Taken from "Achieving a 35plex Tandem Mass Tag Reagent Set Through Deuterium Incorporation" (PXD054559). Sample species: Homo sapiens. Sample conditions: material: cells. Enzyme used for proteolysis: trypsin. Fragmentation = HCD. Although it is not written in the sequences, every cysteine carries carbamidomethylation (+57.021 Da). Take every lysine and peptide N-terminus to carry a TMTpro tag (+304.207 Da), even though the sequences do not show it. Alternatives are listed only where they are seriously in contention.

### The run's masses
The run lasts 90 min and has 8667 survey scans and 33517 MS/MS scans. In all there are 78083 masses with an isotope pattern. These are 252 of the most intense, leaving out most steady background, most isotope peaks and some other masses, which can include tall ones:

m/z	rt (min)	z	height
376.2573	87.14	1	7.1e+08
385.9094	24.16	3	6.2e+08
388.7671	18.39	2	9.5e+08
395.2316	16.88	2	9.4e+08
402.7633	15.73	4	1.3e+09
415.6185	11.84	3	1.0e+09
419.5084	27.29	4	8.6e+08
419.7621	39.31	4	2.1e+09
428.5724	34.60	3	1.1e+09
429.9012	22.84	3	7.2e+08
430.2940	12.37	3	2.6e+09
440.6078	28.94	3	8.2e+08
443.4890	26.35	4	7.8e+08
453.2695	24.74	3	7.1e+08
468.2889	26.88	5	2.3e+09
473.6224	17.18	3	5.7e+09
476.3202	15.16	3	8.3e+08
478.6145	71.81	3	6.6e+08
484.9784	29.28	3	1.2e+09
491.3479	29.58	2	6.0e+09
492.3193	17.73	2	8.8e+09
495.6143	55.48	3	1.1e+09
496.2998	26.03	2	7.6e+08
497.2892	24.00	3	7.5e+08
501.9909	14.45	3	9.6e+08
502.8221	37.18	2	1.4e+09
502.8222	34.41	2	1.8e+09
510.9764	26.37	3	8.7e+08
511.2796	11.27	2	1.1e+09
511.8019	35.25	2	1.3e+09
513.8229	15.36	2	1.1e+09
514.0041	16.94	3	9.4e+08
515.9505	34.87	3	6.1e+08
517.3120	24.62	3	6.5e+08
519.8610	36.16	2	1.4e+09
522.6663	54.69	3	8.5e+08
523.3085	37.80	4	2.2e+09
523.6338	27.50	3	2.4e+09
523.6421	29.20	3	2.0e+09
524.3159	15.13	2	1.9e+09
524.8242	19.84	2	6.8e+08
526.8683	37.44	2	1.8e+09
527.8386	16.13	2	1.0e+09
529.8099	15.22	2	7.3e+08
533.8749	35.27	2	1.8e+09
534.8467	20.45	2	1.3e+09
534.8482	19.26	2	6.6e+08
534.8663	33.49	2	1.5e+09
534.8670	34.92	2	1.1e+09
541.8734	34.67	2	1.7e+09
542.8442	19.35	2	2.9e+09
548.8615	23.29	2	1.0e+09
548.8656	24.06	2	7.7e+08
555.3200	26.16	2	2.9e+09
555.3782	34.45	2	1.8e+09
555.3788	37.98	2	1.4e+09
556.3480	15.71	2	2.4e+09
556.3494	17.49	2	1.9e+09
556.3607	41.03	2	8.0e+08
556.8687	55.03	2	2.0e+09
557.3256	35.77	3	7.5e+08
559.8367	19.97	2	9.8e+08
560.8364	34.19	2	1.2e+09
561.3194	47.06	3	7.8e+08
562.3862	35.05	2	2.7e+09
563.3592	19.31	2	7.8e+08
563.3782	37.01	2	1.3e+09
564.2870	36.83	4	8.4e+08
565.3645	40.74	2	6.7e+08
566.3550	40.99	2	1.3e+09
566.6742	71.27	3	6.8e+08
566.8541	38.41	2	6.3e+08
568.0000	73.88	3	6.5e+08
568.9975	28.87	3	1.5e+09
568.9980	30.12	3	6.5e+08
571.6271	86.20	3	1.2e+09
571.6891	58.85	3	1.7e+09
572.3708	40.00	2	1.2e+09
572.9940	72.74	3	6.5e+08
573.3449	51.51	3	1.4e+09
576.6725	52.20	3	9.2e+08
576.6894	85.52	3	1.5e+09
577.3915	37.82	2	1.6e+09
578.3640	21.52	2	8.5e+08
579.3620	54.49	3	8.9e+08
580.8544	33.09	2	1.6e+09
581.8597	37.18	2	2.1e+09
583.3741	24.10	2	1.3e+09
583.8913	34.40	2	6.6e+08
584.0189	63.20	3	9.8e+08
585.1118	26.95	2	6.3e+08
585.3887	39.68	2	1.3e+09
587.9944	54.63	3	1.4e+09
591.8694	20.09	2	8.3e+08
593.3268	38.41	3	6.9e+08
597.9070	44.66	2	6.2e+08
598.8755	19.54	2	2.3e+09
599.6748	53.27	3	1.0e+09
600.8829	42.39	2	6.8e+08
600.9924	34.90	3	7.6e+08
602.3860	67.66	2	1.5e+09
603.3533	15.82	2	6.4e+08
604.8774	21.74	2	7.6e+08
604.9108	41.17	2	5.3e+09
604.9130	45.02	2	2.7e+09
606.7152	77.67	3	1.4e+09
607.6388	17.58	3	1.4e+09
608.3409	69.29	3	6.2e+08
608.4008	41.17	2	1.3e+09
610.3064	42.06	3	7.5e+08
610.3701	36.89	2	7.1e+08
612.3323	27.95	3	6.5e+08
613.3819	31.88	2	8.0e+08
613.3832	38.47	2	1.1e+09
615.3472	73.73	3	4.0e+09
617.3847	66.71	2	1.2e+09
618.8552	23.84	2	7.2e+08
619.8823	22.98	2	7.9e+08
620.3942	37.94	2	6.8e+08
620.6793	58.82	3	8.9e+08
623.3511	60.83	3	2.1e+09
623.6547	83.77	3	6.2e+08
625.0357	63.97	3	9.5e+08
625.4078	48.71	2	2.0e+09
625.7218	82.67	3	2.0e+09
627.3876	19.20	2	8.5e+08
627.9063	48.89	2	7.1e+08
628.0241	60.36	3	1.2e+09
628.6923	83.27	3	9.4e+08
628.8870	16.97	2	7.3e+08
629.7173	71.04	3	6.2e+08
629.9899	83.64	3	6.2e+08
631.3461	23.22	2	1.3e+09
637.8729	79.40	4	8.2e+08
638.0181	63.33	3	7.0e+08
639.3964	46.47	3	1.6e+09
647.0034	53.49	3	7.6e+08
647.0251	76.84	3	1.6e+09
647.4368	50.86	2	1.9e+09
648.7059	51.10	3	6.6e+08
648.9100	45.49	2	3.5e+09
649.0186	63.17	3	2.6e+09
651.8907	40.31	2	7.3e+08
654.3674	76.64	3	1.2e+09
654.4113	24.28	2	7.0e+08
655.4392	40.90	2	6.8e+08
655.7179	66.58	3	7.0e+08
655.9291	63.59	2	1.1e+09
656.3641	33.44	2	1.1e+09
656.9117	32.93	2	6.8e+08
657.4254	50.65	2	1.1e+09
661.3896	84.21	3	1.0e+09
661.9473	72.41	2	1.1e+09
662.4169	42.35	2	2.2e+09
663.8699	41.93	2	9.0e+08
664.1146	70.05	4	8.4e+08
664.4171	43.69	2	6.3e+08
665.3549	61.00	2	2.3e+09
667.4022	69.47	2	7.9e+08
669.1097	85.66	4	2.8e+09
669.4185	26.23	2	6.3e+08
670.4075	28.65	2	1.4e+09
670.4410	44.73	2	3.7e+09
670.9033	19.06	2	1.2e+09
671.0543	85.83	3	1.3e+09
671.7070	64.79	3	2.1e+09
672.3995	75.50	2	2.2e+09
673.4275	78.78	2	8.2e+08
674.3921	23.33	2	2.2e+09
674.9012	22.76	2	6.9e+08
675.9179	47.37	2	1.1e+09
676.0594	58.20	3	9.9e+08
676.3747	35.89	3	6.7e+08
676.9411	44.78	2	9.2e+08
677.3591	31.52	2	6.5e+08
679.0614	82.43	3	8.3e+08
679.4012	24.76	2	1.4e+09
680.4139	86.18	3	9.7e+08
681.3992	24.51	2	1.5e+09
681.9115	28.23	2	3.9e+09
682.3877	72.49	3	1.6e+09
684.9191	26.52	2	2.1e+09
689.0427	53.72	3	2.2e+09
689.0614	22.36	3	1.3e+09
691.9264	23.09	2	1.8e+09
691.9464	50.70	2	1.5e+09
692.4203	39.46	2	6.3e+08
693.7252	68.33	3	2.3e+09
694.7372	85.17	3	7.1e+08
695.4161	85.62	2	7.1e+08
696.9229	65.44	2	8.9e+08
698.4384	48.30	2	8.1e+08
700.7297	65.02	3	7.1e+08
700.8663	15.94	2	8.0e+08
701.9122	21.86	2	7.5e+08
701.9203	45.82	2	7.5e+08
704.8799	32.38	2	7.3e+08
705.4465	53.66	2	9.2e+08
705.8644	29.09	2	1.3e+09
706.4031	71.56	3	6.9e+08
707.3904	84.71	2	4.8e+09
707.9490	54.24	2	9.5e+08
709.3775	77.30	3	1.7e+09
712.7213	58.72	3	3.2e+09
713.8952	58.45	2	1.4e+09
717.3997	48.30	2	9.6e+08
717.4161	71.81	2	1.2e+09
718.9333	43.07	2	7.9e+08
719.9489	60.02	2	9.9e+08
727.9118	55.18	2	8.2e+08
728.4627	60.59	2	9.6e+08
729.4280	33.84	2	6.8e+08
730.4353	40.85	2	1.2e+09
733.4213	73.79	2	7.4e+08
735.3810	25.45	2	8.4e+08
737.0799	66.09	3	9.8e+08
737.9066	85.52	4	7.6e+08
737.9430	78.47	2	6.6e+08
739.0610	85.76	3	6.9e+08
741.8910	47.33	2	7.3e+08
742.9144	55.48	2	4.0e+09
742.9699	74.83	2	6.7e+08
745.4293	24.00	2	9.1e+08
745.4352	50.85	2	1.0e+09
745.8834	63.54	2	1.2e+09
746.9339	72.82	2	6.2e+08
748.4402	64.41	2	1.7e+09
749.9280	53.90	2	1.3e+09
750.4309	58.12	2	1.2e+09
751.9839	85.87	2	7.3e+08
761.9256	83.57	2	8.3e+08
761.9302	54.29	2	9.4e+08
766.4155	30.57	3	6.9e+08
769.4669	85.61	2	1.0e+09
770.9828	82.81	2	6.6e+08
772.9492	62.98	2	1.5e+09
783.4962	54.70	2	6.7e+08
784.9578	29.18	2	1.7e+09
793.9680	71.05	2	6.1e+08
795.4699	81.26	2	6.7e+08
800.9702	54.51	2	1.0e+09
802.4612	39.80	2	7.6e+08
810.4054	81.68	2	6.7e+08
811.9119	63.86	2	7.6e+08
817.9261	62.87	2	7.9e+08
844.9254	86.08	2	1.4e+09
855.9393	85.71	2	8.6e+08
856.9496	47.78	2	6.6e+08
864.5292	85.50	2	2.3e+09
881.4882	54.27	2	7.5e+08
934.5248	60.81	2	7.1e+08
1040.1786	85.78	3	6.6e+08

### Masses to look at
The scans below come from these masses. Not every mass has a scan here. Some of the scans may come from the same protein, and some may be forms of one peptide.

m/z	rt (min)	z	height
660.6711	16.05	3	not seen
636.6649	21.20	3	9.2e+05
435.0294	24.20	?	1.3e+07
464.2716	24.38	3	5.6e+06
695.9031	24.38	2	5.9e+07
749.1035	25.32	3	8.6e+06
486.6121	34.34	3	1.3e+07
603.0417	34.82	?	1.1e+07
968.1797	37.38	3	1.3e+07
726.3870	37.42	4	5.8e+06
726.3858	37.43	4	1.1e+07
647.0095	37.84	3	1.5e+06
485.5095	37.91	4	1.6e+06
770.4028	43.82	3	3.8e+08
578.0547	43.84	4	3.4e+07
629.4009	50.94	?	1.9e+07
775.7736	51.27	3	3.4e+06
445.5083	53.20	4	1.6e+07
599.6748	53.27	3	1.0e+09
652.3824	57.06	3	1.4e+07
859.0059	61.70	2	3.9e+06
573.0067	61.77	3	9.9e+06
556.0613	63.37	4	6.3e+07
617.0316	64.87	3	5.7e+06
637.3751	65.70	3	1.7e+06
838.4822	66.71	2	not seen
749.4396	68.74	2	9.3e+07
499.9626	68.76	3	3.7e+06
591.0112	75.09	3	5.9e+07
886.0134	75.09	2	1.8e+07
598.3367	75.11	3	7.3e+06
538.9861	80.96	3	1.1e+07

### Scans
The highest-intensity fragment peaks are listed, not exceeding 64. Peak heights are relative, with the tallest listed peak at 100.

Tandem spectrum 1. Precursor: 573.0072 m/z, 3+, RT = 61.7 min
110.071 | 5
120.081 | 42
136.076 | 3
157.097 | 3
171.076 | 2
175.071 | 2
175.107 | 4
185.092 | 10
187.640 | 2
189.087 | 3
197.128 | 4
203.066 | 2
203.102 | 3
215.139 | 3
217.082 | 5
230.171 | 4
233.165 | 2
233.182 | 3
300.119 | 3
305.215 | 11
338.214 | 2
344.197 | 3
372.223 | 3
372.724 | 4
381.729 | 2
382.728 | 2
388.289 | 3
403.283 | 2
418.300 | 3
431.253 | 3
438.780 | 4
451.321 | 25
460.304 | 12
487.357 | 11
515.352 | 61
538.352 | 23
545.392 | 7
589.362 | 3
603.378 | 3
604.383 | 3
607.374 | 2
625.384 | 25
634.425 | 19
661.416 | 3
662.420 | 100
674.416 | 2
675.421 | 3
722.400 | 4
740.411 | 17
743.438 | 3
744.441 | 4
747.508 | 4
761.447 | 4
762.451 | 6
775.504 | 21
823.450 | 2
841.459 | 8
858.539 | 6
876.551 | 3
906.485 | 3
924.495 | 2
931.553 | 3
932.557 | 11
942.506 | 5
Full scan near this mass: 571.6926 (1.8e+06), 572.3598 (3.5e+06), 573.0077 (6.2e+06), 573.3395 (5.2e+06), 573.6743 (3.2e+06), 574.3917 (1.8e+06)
Peptide call: PLFITTDSSK - 99%
Fragment annotation: 120.081 (imm(F)); 175.071 (internal SS); 175.107 (internal TT-CO); 185.092 (internal TT-H2O); 189.087 (internal TD-CO); 197.128 (internal IT-H2O); 203.066 (internal DS); 203.102 (internal TT); 215.139 (internal IT); 217.082 (internal TD); 305.215 (whole tag); 451.321 (y1); 487.357 (a2); 515.352 (b2); 538.352 (y2); 607.374 (y3-H2O); 625.384 (y3); 634.425 (a3); 662.420 (b3); 722.400 (y4-H2O); 740.411 (y4); 747.508 (a4); 775.504 (b4); 823.450 (y5-H2O); 841.459 (y5); 858.539 (b5-H2O); 876.551 (b5); 924.495 (y6-H2O); 942.506 (y6)

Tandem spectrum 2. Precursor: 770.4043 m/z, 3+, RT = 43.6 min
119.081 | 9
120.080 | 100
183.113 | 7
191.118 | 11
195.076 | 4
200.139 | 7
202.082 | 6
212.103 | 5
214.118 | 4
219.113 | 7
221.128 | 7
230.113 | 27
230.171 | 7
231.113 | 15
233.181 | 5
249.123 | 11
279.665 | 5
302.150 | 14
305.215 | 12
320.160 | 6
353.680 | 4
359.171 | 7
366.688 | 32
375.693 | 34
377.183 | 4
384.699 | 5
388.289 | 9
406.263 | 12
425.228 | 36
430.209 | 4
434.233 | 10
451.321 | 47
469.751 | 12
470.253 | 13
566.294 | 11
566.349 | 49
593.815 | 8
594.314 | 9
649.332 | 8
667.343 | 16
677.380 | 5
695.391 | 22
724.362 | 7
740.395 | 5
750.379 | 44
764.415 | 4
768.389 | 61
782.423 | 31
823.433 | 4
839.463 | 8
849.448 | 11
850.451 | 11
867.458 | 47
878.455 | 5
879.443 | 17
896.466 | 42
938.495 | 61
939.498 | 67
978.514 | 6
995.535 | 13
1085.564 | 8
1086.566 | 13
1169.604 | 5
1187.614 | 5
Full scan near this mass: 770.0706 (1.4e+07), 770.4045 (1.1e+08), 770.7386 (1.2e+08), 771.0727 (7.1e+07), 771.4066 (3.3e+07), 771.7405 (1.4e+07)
Peptide call: TCTTVAFTQVNSEDK - 99%
Fragment annotation: 120.080 (imm(F)); 191.118 (internal AF-CO); 202.082 (internal NS); 212.103 (internal TQ-H2O); 214.118 (internal VN); 219.113 (internal AF); 221.128 (internal FT-CO); 230.113 (internal TQ); 231.113 (internal FT-H2O); 249.123 (internal FT); 302.150 (internal AFT-H2O); 305.215 (whole tag); 320.160 (internal AFT); 359.171 (internal FTQ-H2O); 377.183 (internal FTQ); 406.263 (b1); 451.321 (y1); 566.294 (b2); 566.349 (y2); 649.332 (b3-H2O); 667.343 (b3); 677.380 (y3-H2O); 695.391 (y3); 740.395 (a4); 750.379 (b4-H2O); 764.415 (y4-H2O); 768.389 (b4); 782.423 (y4); 839.463 (a5); 849.448 (b5-H2O); 850.451 (b5-H2O isotope); 867.458 (b5); 878.455 (y5-H2O); 879.443 (y5-NH3); 896.466 (y5); 938.495 (b6); 939.498 (b6 isotope); 978.514 (y6-NH3); 995.535 (y6); 1085.564 (b7)

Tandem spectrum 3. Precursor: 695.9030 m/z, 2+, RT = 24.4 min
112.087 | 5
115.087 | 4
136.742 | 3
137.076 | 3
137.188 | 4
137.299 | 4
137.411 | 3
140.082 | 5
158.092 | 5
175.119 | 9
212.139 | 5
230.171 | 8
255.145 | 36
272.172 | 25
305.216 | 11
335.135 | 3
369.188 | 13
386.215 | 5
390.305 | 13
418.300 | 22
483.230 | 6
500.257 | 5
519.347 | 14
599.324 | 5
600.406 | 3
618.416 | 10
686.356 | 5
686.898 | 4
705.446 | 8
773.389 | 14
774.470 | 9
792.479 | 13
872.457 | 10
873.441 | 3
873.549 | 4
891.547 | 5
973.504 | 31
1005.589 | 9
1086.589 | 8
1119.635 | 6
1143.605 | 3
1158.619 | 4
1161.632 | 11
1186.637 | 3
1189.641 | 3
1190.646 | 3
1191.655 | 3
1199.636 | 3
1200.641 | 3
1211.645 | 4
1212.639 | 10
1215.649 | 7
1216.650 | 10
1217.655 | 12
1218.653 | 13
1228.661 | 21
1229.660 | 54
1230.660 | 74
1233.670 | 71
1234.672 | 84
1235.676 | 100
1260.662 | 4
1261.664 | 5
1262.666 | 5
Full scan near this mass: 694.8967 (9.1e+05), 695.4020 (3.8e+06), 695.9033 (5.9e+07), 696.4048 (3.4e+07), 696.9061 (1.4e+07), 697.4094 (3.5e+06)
Peptide call: LTVSSVNNPR - 99%
Fragment annotation: 112.087 (imm(R-NH3)); 158.092 (y1-NH3); 175.119 (y1); 255.145 (y2-NH3); 272.172 (y2); 305.216 (whole tag); 369.188 (y3-NH3); 386.215 (y3); 390.305 (a1); 418.300 (b1); 483.230 (y4-NH3); 500.257 (y4); 519.347 (b2); 599.324 (y5); 600.406 (b3-H2O); 618.416 (b3); 686.356 (y6); 686.898 (prec-H2O^2+); 705.446 (b4); 773.389 (y7); 774.470 (b5-H2O); 792.479 (b5); 872.457 (y8); 891.547 (b6); 973.504 (y9); 1005.589 (b7); 1119.635 (b8)

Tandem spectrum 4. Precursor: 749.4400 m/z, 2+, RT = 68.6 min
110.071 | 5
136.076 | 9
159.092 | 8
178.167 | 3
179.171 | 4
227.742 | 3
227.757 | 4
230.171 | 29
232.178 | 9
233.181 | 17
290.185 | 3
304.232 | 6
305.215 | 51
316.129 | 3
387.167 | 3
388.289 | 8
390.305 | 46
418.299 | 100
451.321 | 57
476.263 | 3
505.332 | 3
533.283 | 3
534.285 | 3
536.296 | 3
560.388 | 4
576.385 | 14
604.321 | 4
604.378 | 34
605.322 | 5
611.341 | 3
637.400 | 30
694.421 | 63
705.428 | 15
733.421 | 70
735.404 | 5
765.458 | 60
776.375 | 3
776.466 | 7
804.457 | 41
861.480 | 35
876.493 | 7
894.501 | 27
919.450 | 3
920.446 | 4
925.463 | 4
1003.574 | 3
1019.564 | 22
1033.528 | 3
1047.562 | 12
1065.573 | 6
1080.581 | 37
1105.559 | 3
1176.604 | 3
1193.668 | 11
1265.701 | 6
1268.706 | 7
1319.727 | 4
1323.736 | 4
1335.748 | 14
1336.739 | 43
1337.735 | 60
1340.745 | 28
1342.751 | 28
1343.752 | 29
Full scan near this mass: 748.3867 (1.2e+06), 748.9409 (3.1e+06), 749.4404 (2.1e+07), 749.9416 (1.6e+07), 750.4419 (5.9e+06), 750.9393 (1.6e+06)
Peptide call: LWEAGWK - 99%
Fragment annotation: 159.092 (imm(W)); 305.215 (whole tag); 316.129 (internal WE); 387.167 (internal WEA); 390.305 (a1); 418.299 (b1); 451.321 (y1); 576.385 (a2); 604.378 (b2); 637.400 (y2); 694.421 (y3); 705.428 (a3); 733.421 (b3); 765.458 (y4); 776.466 (a4); 804.457 (b4); 861.480 (b5); 876.493 (y5-H2O); 894.501 (y5); 1019.564 (a6); 1047.562 (b6); 1080.581 (y6)

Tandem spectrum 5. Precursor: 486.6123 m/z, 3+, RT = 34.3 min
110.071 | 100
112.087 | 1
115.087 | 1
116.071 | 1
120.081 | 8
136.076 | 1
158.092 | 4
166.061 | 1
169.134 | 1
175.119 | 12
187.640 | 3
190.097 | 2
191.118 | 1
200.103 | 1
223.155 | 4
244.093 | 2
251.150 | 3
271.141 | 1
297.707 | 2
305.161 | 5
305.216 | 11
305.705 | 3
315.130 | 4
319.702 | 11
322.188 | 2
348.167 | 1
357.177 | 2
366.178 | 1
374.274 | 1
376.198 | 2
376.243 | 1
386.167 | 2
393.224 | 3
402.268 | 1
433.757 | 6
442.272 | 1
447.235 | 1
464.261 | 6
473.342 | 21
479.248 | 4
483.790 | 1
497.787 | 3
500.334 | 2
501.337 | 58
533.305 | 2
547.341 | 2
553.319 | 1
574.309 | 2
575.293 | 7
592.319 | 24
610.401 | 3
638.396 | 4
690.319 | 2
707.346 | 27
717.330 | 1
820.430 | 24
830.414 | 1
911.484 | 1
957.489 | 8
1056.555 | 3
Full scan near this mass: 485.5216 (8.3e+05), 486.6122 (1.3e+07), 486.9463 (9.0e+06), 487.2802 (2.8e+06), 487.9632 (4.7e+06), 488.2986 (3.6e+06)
Peptide call: PVHLDQAAFR - 99%
Fragment annotation: 110.071 (imm(H)); 112.087 (imm(R-NH3)); 120.081 (imm(F)); 158.092 (y1-NH3); 175.119 (y1); 200.103 (internal QA); 223.155 (internal HL-CO); 244.093 (internal DQ); 251.150 (internal HL); 271.141 (internal QAA); 305.161 (y2-NH3); 305.216 (whole tag); 315.130 (internal DQA); 319.702 (b3^2+); 322.188 (y2); 357.177 (internal LDQ); 366.178 (internal HLD); 374.274 (a1); 376.198 (y3-NH3); 376.243 (b4^2+); 386.167 (internal DQAA); 393.224 (y3); 402.268 (b1); 433.757 (b5^2+); 447.235 (y4-NH3); 464.261 (y4); 473.342 (a2); 479.248 (y8^2+); 497.787 (b6^2+); 501.337 (b2); 533.305 (b7^2+); 575.293 (y5-NH3); 592.319 (y5); 610.401 (a3); 638.396 (b3); 690.319 (y6-NH3); 707.346 (y6); 820.430 (y7); 957.489 (y8); 1056.555 (y9)

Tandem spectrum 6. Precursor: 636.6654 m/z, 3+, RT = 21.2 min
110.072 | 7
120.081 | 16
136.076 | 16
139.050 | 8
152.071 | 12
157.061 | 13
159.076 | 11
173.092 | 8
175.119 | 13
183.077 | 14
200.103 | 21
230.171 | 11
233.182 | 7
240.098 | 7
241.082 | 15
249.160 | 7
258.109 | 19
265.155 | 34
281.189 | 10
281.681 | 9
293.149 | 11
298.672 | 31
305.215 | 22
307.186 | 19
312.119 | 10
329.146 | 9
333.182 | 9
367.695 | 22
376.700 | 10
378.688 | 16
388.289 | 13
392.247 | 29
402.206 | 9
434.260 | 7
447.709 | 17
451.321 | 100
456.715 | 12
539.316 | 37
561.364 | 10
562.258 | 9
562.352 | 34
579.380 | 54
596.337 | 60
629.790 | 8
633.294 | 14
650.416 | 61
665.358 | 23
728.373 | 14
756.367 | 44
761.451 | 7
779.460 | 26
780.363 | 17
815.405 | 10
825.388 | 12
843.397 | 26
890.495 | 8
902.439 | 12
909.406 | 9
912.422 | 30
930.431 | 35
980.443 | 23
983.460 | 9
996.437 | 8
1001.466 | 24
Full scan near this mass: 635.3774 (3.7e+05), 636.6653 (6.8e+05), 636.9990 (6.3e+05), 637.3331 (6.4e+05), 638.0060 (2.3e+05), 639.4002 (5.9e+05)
Peptide call: SFGCSSAQEAQK - 99%
Fragment annotation: 120.081 (imm(F)); 159.076 (internal SA); 200.103 (internal AQ); 240.098 (internal QE-H2O); 258.109 (internal QE); 281.681 (y2-NH3^2+); 305.215 (whole tag); 329.146 (internal AQE); 392.247 (b1); 451.321 (y1); 539.316 (b2); 561.364 (y2-H2O); 562.352 (y2-NH3); 579.380 (y2); 596.337 (b3); 650.416 (y3); 728.373 (a4); 756.367 (b4); 761.451 (y4-H2O); 779.460 (y4); 815.405 (a5); 825.388 (b5-H2O); 843.397 (b5); 890.495 (y5-NH3); 902.439 (a6); 912.422 (b6-H2O); 930.431 (b6); 983.460 (b7-H2O); 1001.466 (b7)

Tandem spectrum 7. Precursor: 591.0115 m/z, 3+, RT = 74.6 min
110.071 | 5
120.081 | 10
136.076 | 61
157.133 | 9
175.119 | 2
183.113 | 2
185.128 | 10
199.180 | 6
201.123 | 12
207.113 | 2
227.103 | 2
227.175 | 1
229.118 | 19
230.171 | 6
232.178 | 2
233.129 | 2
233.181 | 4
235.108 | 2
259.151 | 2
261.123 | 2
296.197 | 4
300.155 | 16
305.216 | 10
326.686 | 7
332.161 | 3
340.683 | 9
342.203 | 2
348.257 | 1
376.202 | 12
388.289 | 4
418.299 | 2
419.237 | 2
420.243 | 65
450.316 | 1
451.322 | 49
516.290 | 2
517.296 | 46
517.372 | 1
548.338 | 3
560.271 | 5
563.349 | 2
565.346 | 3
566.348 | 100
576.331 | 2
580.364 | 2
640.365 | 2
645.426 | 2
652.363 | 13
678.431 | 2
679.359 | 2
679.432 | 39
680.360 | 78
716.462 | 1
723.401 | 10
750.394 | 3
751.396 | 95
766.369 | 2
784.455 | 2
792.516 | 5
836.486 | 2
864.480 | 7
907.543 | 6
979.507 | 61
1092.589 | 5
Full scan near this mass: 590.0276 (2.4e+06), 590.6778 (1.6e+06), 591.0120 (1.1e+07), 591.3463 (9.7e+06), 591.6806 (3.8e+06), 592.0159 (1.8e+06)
Peptide call: DPYALDLIDK - 99%
Fragment annotation: 136.076 (imm(Y)); 157.133 (internal AL-CO); 185.128 (internal AL); 199.180 (internal LI-CO); 201.123 (internal LD-CO); 207.113 (internal YA-CO); 227.175 (internal LI); 229.118 (internal LD); 233.129 (internal PY-CO); 235.108 (internal YA); 261.123 (internal PY); 300.155 (internal ALD); 305.216 (whole tag); 332.161 (internal PYA); 342.203 (internal LDL); 420.243 (b1); 451.322 (y1); 517.296 (b2); 548.338 (y2-H2O); 560.271 (internal PYALD); 566.348 (y2); 652.363 (a3); 679.432 (y3); 680.360 (b3); 723.401 (a4); 751.396 (b4); 792.516 (y4); 836.486 (a5); 864.480 (b5); 907.543 (y5); 979.507 (b6); 1092.589 (b7)

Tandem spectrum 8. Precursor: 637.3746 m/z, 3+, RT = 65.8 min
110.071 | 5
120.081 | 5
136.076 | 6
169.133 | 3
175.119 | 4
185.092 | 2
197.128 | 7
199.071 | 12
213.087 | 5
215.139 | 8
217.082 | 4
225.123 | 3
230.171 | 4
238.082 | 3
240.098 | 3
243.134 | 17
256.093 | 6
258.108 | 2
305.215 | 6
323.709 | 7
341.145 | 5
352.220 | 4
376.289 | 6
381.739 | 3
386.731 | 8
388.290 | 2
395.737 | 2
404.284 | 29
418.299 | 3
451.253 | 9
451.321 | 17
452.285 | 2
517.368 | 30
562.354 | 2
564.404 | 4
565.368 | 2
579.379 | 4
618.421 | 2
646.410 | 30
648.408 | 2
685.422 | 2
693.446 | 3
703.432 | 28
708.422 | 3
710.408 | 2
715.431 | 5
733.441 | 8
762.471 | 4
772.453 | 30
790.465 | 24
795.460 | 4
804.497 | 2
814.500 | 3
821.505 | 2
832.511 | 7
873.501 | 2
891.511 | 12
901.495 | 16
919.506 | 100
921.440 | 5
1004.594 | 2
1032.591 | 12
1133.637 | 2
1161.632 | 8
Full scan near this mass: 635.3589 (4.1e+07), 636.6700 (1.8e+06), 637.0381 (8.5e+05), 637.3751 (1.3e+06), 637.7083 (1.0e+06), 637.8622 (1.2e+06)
Peptide call: VLESVIEQEQK - 99%
Fragment annotation: 305.215 (whole tag); 376.289 (a1); 404.284 (b1); 451.321 (y1); 517.368 (b2); 562.354 (y2-NH3); 579.379 (y2); 618.421 (a3); 646.410 (b3); 708.422 (y3); 715.431 (b4-H2O); 733.441 (b4); 814.500 (b5-H2O); 832.511 (b5)

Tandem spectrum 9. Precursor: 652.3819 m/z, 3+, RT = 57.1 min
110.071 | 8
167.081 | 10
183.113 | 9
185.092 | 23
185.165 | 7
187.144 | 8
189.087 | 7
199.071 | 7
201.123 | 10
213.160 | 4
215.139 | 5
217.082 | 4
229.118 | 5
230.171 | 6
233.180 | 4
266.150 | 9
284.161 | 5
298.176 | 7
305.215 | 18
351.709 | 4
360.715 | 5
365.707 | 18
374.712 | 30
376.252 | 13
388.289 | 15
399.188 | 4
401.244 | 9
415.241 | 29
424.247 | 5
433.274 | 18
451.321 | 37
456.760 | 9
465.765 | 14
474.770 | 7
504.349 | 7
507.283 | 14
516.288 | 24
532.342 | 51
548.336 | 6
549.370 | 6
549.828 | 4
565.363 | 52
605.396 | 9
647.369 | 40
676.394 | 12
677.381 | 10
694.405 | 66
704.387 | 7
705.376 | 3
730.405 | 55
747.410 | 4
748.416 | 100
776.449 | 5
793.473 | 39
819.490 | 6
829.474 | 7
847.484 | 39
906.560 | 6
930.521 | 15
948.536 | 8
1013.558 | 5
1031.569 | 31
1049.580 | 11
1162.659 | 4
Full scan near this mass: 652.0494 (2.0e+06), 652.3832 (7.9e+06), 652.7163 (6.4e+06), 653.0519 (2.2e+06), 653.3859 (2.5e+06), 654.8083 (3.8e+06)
Peptide call: AGVN[Deamidated]TVTTLVENK - 99%
Fragment annotation: 183.113 (internal TV-H2O); 185.165 (internal LV-CO); 187.144 (internal TL-CO); 189.087 (internal N[Deamidated]T-CO); 199.071 (internal N[Deamidated]T-H2O); 201.123 (internal TV); 213.160 (internal LV); 215.139 (internal TL); 217.082 (internal N[Deamidated]T); 229.118 (internal VE); 305.215 (whole tag); 376.252 (b1); 433.274 (b2); 451.321 (y1); 504.349 (a3); 532.342 (b3); 548.336 (y2-NH3); 565.363 (y2); 647.369 (b4); 676.394 (y3-H2O); 677.381 (y3-NH3); 694.405 (y3); 730.405 (b5-H2O); 748.416 (b5); 776.449 (y4-NH3); 793.473 (y4); 819.490 (a6); 829.474 (b6-H2O); 847.484 (b6); 906.560 (y5); 930.521 (b7-H2O); 948.536 (b7); 1031.569 (b8-H2O); 1049.580 (b8); 1162.659 (b9)

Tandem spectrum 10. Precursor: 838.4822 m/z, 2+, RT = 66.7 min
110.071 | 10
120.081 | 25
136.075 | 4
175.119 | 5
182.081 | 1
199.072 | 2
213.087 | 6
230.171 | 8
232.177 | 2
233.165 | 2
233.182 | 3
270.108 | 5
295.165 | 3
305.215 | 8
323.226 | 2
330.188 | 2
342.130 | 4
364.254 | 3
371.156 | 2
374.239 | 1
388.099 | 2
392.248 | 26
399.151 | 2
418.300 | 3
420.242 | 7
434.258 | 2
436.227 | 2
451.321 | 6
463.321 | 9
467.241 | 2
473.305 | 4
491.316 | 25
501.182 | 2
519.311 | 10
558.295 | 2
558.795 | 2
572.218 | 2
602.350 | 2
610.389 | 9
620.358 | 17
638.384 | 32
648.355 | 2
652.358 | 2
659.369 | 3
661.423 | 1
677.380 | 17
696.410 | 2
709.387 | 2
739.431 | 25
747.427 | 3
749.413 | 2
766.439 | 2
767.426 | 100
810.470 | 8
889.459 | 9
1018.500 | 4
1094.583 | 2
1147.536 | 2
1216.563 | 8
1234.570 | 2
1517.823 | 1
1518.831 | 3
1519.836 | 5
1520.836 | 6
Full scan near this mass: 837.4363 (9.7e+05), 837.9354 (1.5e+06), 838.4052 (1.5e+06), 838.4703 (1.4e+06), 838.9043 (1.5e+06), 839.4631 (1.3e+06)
Peptide call: LALLEVQEETAR - 55%; alternatively something unlisted - 45%
Fragment annotation: 175.119 (y1); 305.215 (whole tag); 418.300 (b1)

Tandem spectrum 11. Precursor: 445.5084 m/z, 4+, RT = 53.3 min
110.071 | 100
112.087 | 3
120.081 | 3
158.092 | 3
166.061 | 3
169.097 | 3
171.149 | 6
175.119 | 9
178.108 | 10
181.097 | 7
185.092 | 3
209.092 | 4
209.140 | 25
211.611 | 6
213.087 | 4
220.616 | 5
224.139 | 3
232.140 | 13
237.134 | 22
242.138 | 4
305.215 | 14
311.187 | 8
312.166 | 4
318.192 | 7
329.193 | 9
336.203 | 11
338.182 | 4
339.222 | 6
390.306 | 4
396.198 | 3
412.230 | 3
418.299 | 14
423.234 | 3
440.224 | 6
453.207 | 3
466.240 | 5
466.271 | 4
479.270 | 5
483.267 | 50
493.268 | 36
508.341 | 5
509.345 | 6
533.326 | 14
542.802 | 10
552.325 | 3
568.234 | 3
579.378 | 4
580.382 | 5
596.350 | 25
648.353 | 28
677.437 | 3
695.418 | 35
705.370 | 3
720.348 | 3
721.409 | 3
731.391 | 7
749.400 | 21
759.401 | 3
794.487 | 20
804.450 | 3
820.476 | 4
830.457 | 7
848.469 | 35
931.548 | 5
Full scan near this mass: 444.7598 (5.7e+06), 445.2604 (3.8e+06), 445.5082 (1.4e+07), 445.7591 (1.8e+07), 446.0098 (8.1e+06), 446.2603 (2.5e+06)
Peptide call: LDDTVHVVIAT[Dehydrated]PGR - 90%
Fragment annotation: 110.071 (imm(H)); 112.087 (imm(R-NH3)); 158.092 (y1-NH3); 175.119 (y1); 181.097 (internal T[Dehydrated]P); 209.140 (internal VH-CO); 232.140 (y2); 237.134 (internal VH); 242.138 (y5^2+); 305.215 (whole tag); 311.187 (y9^3+); 312.166 (y3-NH3); 329.193 (y3); 336.203 (internal VHV); 338.182 (internal TVH); 390.306 (a1); 412.230 (y4); 418.299 (b1); 453.207 (internal DTVH); 466.240 (y5-NH3); 483.267 (y5); 493.268 (b6^2+); 533.326 (b2); 542.802 (b7^2+); 596.350 (y6); 648.353 (b3); 695.418 (y7); 721.409 (a4); 731.391 (b4-H2O); 749.400 (b4); 794.487 (y8); 820.476 (a5); 830.457 (b5-H2O); 848.469 (b5); 931.548 (y9)

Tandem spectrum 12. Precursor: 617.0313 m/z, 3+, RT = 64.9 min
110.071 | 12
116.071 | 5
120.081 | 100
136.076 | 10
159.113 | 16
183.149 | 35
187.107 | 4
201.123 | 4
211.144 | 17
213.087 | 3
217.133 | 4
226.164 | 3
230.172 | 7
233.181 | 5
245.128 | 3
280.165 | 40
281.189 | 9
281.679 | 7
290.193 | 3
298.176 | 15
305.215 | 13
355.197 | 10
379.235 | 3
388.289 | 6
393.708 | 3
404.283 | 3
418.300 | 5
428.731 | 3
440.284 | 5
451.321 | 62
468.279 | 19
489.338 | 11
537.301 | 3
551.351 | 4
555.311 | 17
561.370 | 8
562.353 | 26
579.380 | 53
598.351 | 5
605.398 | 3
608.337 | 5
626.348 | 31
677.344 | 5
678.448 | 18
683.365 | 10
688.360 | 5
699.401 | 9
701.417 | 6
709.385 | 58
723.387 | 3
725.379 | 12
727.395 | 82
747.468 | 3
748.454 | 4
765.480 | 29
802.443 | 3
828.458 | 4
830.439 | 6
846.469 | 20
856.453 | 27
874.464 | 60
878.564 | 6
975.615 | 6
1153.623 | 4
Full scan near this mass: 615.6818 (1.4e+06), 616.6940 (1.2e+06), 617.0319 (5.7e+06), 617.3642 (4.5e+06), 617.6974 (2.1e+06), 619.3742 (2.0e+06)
Peptide call: YSATFPLSVQK - 99%
Fragment annotation: 120.081 (imm(F)); 136.076 (imm(Y)); 159.113 (internal SV-CO); 183.149 (internal PL-CO); 187.107 (internal SV); 201.123 (internal LS); 211.144 (internal PL); 217.133 (internal FP-CO); 226.164 (y1^2+); 245.128 (internal FP); 280.165 (internal PLS-H2O); 281.679 (y2-NH3^2+); 290.193 (y2^2+); 298.176 (internal PLS); 305.215 (whole tag); 440.284 (a1); 451.321 (y1); 468.279 (b1); 537.301 (b2-H2O); 555.311 (b2); 561.370 (y2-H2O); 562.353 (y2-NH3); 579.380 (y2); 598.351 (a3); 608.337 (b3-H2O); 626.348 (b3); 678.448 (y3); 699.401 (a4); 709.385 (b4-H2O); 727.395 (b4); 747.468 (y4-H2O); 748.454 (y4-NH3); 765.480 (y4); 846.469 (a5); 856.453 (b5-H2O); 874.464 (b5); 878.564 (y5); 975.615 (y6); 1153.623 (b8-H2O)

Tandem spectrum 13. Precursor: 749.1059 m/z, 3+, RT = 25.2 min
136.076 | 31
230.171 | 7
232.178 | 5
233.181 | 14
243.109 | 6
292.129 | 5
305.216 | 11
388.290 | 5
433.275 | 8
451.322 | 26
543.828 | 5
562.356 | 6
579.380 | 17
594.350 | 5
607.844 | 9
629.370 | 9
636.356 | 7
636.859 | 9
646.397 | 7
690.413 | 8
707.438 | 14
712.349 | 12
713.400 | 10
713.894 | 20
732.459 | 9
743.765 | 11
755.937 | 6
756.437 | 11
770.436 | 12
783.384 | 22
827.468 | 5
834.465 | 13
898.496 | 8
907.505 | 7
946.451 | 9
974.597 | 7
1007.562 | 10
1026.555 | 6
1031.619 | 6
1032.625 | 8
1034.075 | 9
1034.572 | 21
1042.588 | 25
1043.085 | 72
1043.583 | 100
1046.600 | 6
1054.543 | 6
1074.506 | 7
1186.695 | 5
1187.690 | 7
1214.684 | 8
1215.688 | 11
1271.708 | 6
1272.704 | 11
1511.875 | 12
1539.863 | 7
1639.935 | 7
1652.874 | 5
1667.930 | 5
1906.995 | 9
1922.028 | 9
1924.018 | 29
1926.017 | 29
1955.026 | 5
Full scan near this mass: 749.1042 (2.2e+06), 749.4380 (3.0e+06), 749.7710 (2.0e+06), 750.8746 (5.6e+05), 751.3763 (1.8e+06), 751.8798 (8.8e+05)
Peptide call: QGRPTLQEGPGLQQK - 99%
Fragment annotation: 305.216 (whole tag); 433.275 (b1); 451.322 (y1); 562.356 (y2-NH3); 579.380 (y2); 607.844 (b8^2+); 629.370 (b3-NH3); 636.356 (b9^2+); 636.859 (b9^2+ isotope); 646.397 (b3); 690.413 (y3-NH3); 707.438 (y3); 713.400 (b11^2+); 827.468 (b5-NH3); 898.496 (y14-NH3^2+); 974.597 (y6); 1031.619 (y7); 1186.695 (a8); 1187.690 (a8 isotope); 1214.684 (b8); 1215.688 (b8 isotope); 1271.708 (b9)

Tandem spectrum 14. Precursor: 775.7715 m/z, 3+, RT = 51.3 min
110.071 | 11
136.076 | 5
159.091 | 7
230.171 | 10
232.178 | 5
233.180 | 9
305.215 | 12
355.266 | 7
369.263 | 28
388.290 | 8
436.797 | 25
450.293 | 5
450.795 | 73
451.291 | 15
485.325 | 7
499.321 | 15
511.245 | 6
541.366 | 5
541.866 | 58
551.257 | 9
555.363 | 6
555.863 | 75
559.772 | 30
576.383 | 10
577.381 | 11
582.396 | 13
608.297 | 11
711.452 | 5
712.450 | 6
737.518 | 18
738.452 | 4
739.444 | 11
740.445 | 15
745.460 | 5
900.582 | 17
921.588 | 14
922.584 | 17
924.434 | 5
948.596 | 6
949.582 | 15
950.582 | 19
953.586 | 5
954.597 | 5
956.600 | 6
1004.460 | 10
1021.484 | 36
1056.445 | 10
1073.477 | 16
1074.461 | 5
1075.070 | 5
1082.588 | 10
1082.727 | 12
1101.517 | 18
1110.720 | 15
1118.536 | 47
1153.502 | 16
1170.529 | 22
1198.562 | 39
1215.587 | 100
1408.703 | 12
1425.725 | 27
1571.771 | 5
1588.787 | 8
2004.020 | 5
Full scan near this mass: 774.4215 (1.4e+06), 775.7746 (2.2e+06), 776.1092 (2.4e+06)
Peptide call: KYPLPPPSGR[Dimethyl]YNWN - 80%; alternatively something unlisted - 20%
Fragment annotation: 136.076 (imm(Y)); 159.091 (imm(W)); 305.215 (whole tag); 369.263 (b1^2+); 450.795 (b2^2+); 499.321 (b3^2+); 511.245 (y8^2+); 551.257 (y9-NH3^2+); 555.863 (b4^2+); 559.772 (y9^2+); 608.297 (y10^2+); 737.518 (b1); 900.582 (b2); 924.434 (y7); 1004.460 (y8-NH3); 1021.484 (y8); 1082.727 (a4); 1101.517 (y9-NH3); 1110.720 (b4); 1118.536 (y9); 1198.562 (y10-NH3); 1215.587 (y10); 1408.703 (y12-NH3); 1425.725 (y12); 1571.771 (y13-NH3); 1588.787 (y13)

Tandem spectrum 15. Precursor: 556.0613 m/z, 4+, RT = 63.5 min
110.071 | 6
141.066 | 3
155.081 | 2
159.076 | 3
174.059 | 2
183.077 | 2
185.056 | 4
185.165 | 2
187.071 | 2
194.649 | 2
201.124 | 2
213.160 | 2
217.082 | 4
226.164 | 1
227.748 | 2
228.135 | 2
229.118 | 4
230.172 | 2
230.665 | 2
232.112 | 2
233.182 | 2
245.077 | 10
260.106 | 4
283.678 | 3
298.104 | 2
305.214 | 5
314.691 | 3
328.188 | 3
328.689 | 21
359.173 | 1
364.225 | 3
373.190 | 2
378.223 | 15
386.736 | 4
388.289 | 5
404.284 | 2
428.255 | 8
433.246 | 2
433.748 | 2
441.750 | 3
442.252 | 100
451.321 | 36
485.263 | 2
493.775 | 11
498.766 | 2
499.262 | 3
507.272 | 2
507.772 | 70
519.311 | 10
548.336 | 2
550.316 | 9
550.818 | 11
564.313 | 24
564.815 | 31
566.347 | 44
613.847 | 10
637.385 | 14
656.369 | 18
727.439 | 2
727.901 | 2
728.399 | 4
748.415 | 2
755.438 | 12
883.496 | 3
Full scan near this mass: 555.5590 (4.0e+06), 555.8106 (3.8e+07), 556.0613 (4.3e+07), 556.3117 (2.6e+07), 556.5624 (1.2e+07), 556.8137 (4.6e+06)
Peptide call: VDHVQMIVLDEADK isolated at M+1 - 99%
Fragment annotation: 110.071 (imm(H)); 159.076 (internal AD-CO); 185.165 (internal IV-CO); 187.071 (internal AD); 201.124 (internal LD-CO); 213.160 (internal IV); 217.082 (internal DE-CO); 226.164 (y1^2+); 228.135 (internal VQ); 229.118 (internal LD); 232.112 (internal QM-CO); 245.077 (internal DE); 260.106 (internal QM); 283.678 (y2^2+); 305.214 (whole tag); 328.188 (internal VLD); 328.689 (b3^2+); 359.173 (internal VQM); 373.190 (internal QMI); 378.223 (b4^2+); 404.284 (b1); 433.246 (b5-H2O^2+); 433.748 (b5-H2O^2+ isotope); 442.252 (b5^2+); 451.321 (y1); 498.766 (b6-H2O^2+); 499.262 (b6-NH3^2+); 507.772 (b6^2+); 519.311 (b2); 548.336 (y2-H2O); 564.313 (b7^2+); 564.815 (b7^2+ isotope); 566.347 (y2); 613.847 (b8^2+); 637.385 (y3); 656.369 (b3); 727.439 (a4); 727.901 (b10^2+); 728.399 (b10^2+ isotope); 748.415 (y4-H2O); 755.438 (b4); 883.496 (b5)

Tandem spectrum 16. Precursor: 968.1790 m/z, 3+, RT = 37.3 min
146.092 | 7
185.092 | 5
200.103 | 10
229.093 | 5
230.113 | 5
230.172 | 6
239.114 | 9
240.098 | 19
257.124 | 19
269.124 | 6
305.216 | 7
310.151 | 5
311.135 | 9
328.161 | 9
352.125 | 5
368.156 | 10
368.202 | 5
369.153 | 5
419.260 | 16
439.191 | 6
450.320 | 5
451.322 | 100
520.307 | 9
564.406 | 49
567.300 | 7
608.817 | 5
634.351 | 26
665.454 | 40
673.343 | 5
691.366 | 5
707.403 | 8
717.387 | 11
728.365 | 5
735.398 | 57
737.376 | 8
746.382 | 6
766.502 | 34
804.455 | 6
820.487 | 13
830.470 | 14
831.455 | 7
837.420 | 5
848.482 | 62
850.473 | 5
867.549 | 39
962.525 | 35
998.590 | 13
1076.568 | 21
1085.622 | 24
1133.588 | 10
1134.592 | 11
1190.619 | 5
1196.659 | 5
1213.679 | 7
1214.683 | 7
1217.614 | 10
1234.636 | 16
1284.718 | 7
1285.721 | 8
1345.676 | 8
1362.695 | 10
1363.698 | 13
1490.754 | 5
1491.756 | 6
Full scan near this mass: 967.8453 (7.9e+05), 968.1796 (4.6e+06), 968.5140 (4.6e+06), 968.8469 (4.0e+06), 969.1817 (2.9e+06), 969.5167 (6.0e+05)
Peptide call: NTNTINNGTQQQAQSMTTTIK - 99%
Fragment annotation: 200.103 (internal QA); 229.093 (internal NN); 230.113 (internal TQ); 257.124 (internal QQ); 305.216 (whole tag); 328.161 (internal QQA); 419.260 (b1); 451.322 (y1); 520.307 (b2); 564.406 (y2); 634.351 (b3); 665.454 (y3); 707.403 (a4); 717.387 (b4-H2O); 735.398 (b4); 766.502 (y4); 820.487 (a5); 830.470 (b5-H2O); 831.455 (b5-NH3); 848.482 (b5); 867.549 (y5); 962.525 (b6); 998.590 (y6); 1076.568 (b7); 1085.622 (y7); 1133.588 (b8); 1134.592 (b8 isotope); 1196.659 (y8-NH3); 1213.679 (y8); 1214.683 (y8 isotope); 1217.614 (b9-NH3); 1234.636 (b9); 1284.718 (y9); 1285.721 (y9 isotope); 1345.676 (b10-NH3); 1362.695 (b10); 1363.698 (b10 isotope); 1490.754 (b11); 1491.756 (b11 isotope)

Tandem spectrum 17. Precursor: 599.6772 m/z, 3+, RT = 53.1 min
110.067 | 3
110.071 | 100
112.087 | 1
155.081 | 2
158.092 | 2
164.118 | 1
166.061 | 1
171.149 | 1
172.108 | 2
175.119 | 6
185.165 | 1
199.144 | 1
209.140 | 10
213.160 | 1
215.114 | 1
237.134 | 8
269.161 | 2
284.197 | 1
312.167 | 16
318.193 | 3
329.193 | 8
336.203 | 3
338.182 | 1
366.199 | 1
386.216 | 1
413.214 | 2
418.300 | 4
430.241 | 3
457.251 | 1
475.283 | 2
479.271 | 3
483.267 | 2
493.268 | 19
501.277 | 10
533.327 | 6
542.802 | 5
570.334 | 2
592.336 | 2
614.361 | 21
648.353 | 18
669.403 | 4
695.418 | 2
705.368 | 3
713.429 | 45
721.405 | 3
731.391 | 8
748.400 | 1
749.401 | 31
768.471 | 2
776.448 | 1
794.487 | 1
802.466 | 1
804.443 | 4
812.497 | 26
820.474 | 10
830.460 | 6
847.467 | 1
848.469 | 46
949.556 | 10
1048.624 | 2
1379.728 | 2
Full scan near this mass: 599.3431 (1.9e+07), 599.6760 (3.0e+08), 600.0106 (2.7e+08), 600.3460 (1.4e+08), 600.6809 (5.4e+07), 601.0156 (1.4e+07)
Relative to scan 11, this peptide measures about 18.01 Da heavier. The peaks in common include scan 11's b2, b3, b4, b5, b6^2+, b7^2+, y1 and y3. Moved by the same mass: scan 11's y4 to 430.241, y5 to 501.277, y6 to 614.361, y7 to 713.429, y8 to 812.497.
Peptide call: LDDTVHVVIATPGR - 99%
Fragment annotation: 110.071 (imm(H)); 112.087 (imm(R-NH3)); 155.081 (internal PG); 158.092 (y1-NH3); 171.149 (internal VV-CO); 175.119 (y1); 185.165 (internal VI-CO); 199.144 (internal VV); 209.140 (internal VH-CO); 213.160 (internal VI); 215.114 (y2-NH3); 237.134 (internal VH); 284.197 (internal VIA); 312.167 (y3-NH3); 329.193 (y3); 336.203 (internal VHV); 338.182 (internal TVH); 413.214 (y4-NH3); 418.300 (b1); 430.241 (y4); 475.283 (y9^2+); 483.267 (y5-H2O); 493.268 (b6^2+); 501.277 (y5); 533.327 (b2); 542.802 (b7^2+); 592.336 (b8^2+); 614.361 (y6); 648.353 (b3); 695.418 (y7-H2O); 713.429 (y7); 721.405 (a4); 731.391 (b4-H2O); 749.401 (b4); 794.487 (y8-H2O); 812.497 (y8); 820.474 (a5); 830.460 (b5-H2O); 848.469 (b5); 949.556 (y9); 1048.624 (y10); 1379.728 (y13)

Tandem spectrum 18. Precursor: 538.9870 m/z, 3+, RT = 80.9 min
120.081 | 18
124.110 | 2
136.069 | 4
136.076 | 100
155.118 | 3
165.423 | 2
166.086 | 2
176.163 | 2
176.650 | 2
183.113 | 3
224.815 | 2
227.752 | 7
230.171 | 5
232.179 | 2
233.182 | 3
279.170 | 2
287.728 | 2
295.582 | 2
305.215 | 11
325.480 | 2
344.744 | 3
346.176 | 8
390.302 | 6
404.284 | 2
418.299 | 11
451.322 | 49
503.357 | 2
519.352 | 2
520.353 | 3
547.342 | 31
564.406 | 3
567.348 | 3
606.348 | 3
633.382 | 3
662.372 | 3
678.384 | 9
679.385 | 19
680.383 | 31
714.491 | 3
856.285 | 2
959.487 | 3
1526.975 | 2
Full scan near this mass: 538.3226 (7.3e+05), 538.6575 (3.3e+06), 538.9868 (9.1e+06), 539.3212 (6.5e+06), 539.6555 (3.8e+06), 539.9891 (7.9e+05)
Peptide call: no confident match

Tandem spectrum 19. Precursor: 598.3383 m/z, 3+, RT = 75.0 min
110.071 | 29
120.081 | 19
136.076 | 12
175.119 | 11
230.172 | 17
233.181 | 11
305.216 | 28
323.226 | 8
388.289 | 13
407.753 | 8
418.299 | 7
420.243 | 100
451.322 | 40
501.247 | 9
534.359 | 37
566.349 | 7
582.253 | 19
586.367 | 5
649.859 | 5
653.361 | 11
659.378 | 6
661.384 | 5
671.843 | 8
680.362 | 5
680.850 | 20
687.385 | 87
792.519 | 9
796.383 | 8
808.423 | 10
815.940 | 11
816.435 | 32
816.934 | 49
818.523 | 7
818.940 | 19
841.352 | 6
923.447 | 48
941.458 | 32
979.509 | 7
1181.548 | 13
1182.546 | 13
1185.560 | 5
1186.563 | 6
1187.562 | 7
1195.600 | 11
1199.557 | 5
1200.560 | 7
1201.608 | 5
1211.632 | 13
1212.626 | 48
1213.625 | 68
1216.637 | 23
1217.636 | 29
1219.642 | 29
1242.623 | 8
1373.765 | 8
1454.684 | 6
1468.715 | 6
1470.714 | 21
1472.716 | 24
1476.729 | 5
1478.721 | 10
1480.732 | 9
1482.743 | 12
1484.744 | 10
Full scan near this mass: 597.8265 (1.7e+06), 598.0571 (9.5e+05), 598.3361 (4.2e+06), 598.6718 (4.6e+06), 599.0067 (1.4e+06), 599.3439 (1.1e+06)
Compared with scan 7, the neutral mass is about 21.98 Da heavier. Shared peaks include scan 7's b1, b3, y1, y2 and y4.
Peptide call: DPYALDLIDK plus a sodium ion in place of a proton (+21.982 Da), site not determined - 90%
Fragment annotation: 136.076 (imm(Y)); 305.216 (whole tag); 420.243 (b1); 451.322 (y1); 566.349 (y2); 582.253 (internal PYALD[Cation:Na]); 680.362 (b3); 687.385 (y9^2+); 792.519 (y4); 1373.765 (y9)

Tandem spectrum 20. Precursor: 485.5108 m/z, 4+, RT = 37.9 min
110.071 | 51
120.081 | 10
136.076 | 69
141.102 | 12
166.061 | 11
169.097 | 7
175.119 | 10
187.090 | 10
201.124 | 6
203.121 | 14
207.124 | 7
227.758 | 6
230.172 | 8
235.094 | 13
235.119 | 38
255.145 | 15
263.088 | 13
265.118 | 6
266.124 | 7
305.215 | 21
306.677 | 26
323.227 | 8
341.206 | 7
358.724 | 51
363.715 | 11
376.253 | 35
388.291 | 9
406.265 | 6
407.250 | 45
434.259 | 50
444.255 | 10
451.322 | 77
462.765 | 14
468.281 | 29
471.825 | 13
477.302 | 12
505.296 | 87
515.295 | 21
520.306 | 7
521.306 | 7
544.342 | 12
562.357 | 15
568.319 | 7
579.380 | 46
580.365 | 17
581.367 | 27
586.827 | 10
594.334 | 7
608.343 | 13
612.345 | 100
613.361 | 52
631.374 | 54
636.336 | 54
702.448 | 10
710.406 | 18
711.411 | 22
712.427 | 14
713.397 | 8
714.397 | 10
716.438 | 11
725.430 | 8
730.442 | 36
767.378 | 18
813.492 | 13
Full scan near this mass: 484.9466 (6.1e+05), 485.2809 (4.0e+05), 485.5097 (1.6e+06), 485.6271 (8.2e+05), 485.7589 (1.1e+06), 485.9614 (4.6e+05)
Peptide call: EAMMMVEPHQK - 99%
Fragment annotation: 110.071 (imm(H)); 207.124 (internal PH-CO); 235.094 (internal MM-CO); 235.119 (internal PH); 263.088 (internal MM); 266.124 (internal HQ); 305.215 (whole tag); 358.724 (y3^2+); 406.265 (a1); 407.250 (y4^2+); 434.259 (b1); 451.322 (y1); 462.765 (y5-H2O^2+); 477.302 (a2); 505.296 (b2); 521.306 (y6^2+); 562.357 (y2-NH3); 579.380 (y2); 586.827 (y7^2+); 608.343 (a3); 636.336 (b3); 716.438 (y3); 767.378 (b4); 813.492 (y4)

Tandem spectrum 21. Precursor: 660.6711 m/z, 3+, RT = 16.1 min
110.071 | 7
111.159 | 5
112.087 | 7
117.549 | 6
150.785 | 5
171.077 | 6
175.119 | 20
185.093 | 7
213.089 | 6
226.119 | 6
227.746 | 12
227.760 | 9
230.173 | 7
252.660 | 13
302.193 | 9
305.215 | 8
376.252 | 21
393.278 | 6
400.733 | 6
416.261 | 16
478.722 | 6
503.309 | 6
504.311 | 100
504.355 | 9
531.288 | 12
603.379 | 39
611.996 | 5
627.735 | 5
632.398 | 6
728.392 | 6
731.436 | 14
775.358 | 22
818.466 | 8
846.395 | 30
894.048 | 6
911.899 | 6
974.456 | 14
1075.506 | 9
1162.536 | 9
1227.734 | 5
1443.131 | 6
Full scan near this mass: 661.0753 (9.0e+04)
Peptide call: AQVQSSTQADEDQIR - 99%
Fragment annotation: 112.087 (imm(R-NH3)); 175.119 (y1); 305.215 (whole tag); 376.252 (b1); 416.261 (y3); 478.722 (y8-H2O^2+); 504.311 (b2); 531.288 (y4); 603.379 (b3); 731.436 (b4); 775.358 (y6); 818.466 (b5); 846.395 (y7); 974.456 (y8); 1075.506 (y9); 1162.536 (y10)

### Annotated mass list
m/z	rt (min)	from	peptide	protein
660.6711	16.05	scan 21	AQVQSSTQADEDQIR	CEP164
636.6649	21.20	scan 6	SFGCSSAQEAQK	KDM3B
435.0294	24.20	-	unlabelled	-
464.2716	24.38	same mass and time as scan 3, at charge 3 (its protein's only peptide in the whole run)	LTVSSVNNPR	PATL1 (rests on one peptide)
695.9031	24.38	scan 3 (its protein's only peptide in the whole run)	LTVSSVNNPR	PATL1 (rests on one peptide)
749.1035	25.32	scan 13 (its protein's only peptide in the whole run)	QGRPTLQEGPGLQQK	TBC1D22A (rests on one peptide)
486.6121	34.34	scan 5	PVHLDQAAFR	XRN2
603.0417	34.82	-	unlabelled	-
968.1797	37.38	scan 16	NTNTINNGTQQQAQSMTTTIK	DDX6
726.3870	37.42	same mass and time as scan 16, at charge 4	NTNTINNGTQQQAQSMTTTIK	DDX6
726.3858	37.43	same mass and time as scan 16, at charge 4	NTNTINNGTQQQAQSMTTTIK	DDX6
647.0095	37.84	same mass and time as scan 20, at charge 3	EAMMMVEPHQK	KDM3B
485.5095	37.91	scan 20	EAMMMVEPHQK	KDM3B
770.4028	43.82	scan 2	TCTTVAFTQVNSEDK	RPL7A
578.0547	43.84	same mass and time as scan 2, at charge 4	TCTTVAFTQVNSEDK	RPL7A
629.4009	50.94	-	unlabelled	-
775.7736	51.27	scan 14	KYPLPPPSGR[Dimethyl]YNWN (uncertain)	XRN2, if the peptide is right
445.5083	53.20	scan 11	LDDTVHVVIAT[Dehydrated]PGR	DDX6
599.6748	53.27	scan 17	LDDTVHVVIATPGR	DDX6
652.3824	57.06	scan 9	AGVN[Deamidated]TVTTLVENK	RPL7A
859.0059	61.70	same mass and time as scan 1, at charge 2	PLFITTDSSK	KDM3B
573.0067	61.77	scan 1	PLFITTDSSK	KDM3B
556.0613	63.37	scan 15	VDHVQMIVLDEADK isolated at M+1	DDX6
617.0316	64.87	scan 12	YSATFPLSVQK	DDX6
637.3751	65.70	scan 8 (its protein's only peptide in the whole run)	VLESVIEQEQK	RBL2 (rests on one peptide)
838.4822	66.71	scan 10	LALLEVQEETAR (uncertain)	CEP164, if the peptide is right
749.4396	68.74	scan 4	LWEAGWK	XRN2
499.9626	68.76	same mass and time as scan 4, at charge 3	LWEAGWK	XRN2
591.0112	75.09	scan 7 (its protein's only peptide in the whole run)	DPYALDLIDK	CDK9 (rests on one peptide)
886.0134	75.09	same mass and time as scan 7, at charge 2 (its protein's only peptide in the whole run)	DPYALDLIDK	CDK9 (rests on one peptide)
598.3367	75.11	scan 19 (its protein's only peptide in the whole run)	DPYALDLIDK, carrying a sodium ion in place of a proton (+21.982 Da) at an undetermined site	CDK9 (rests on one peptide)
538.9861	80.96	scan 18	unlabelled	-

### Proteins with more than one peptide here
- Scans 1, 6 and 20: 3 peptides of Lysine-specific demethylase 3B (KDM3B, Q7LBC6). These scans cover residues 506-517, 691-700 and 1007-1017 of its 1761 residues.
- Scans 2 and 9: 2 peptides of Large ribosomal subunit protein eL8 (RPL7A, P62424). These scans cover residues 138-150 and 198-212 of its 266 residues.
- Scans 4 and 5: 2 peptides of 5'-3' exoribonuclease 2 (XRN2, Q9H0D6). These scans cover residues 511-517 and 807-816 of its 950 residues. Scan 14 may belong here too.
- Scans 11, 12, 15, 16 and 17: 4 peptides of Probable ATP-dependent RNA helicase DDX6 (DDX6, P26196). These scans cover residues 47-67, 212-225, 237-250 and 276-286 of its 483 residues.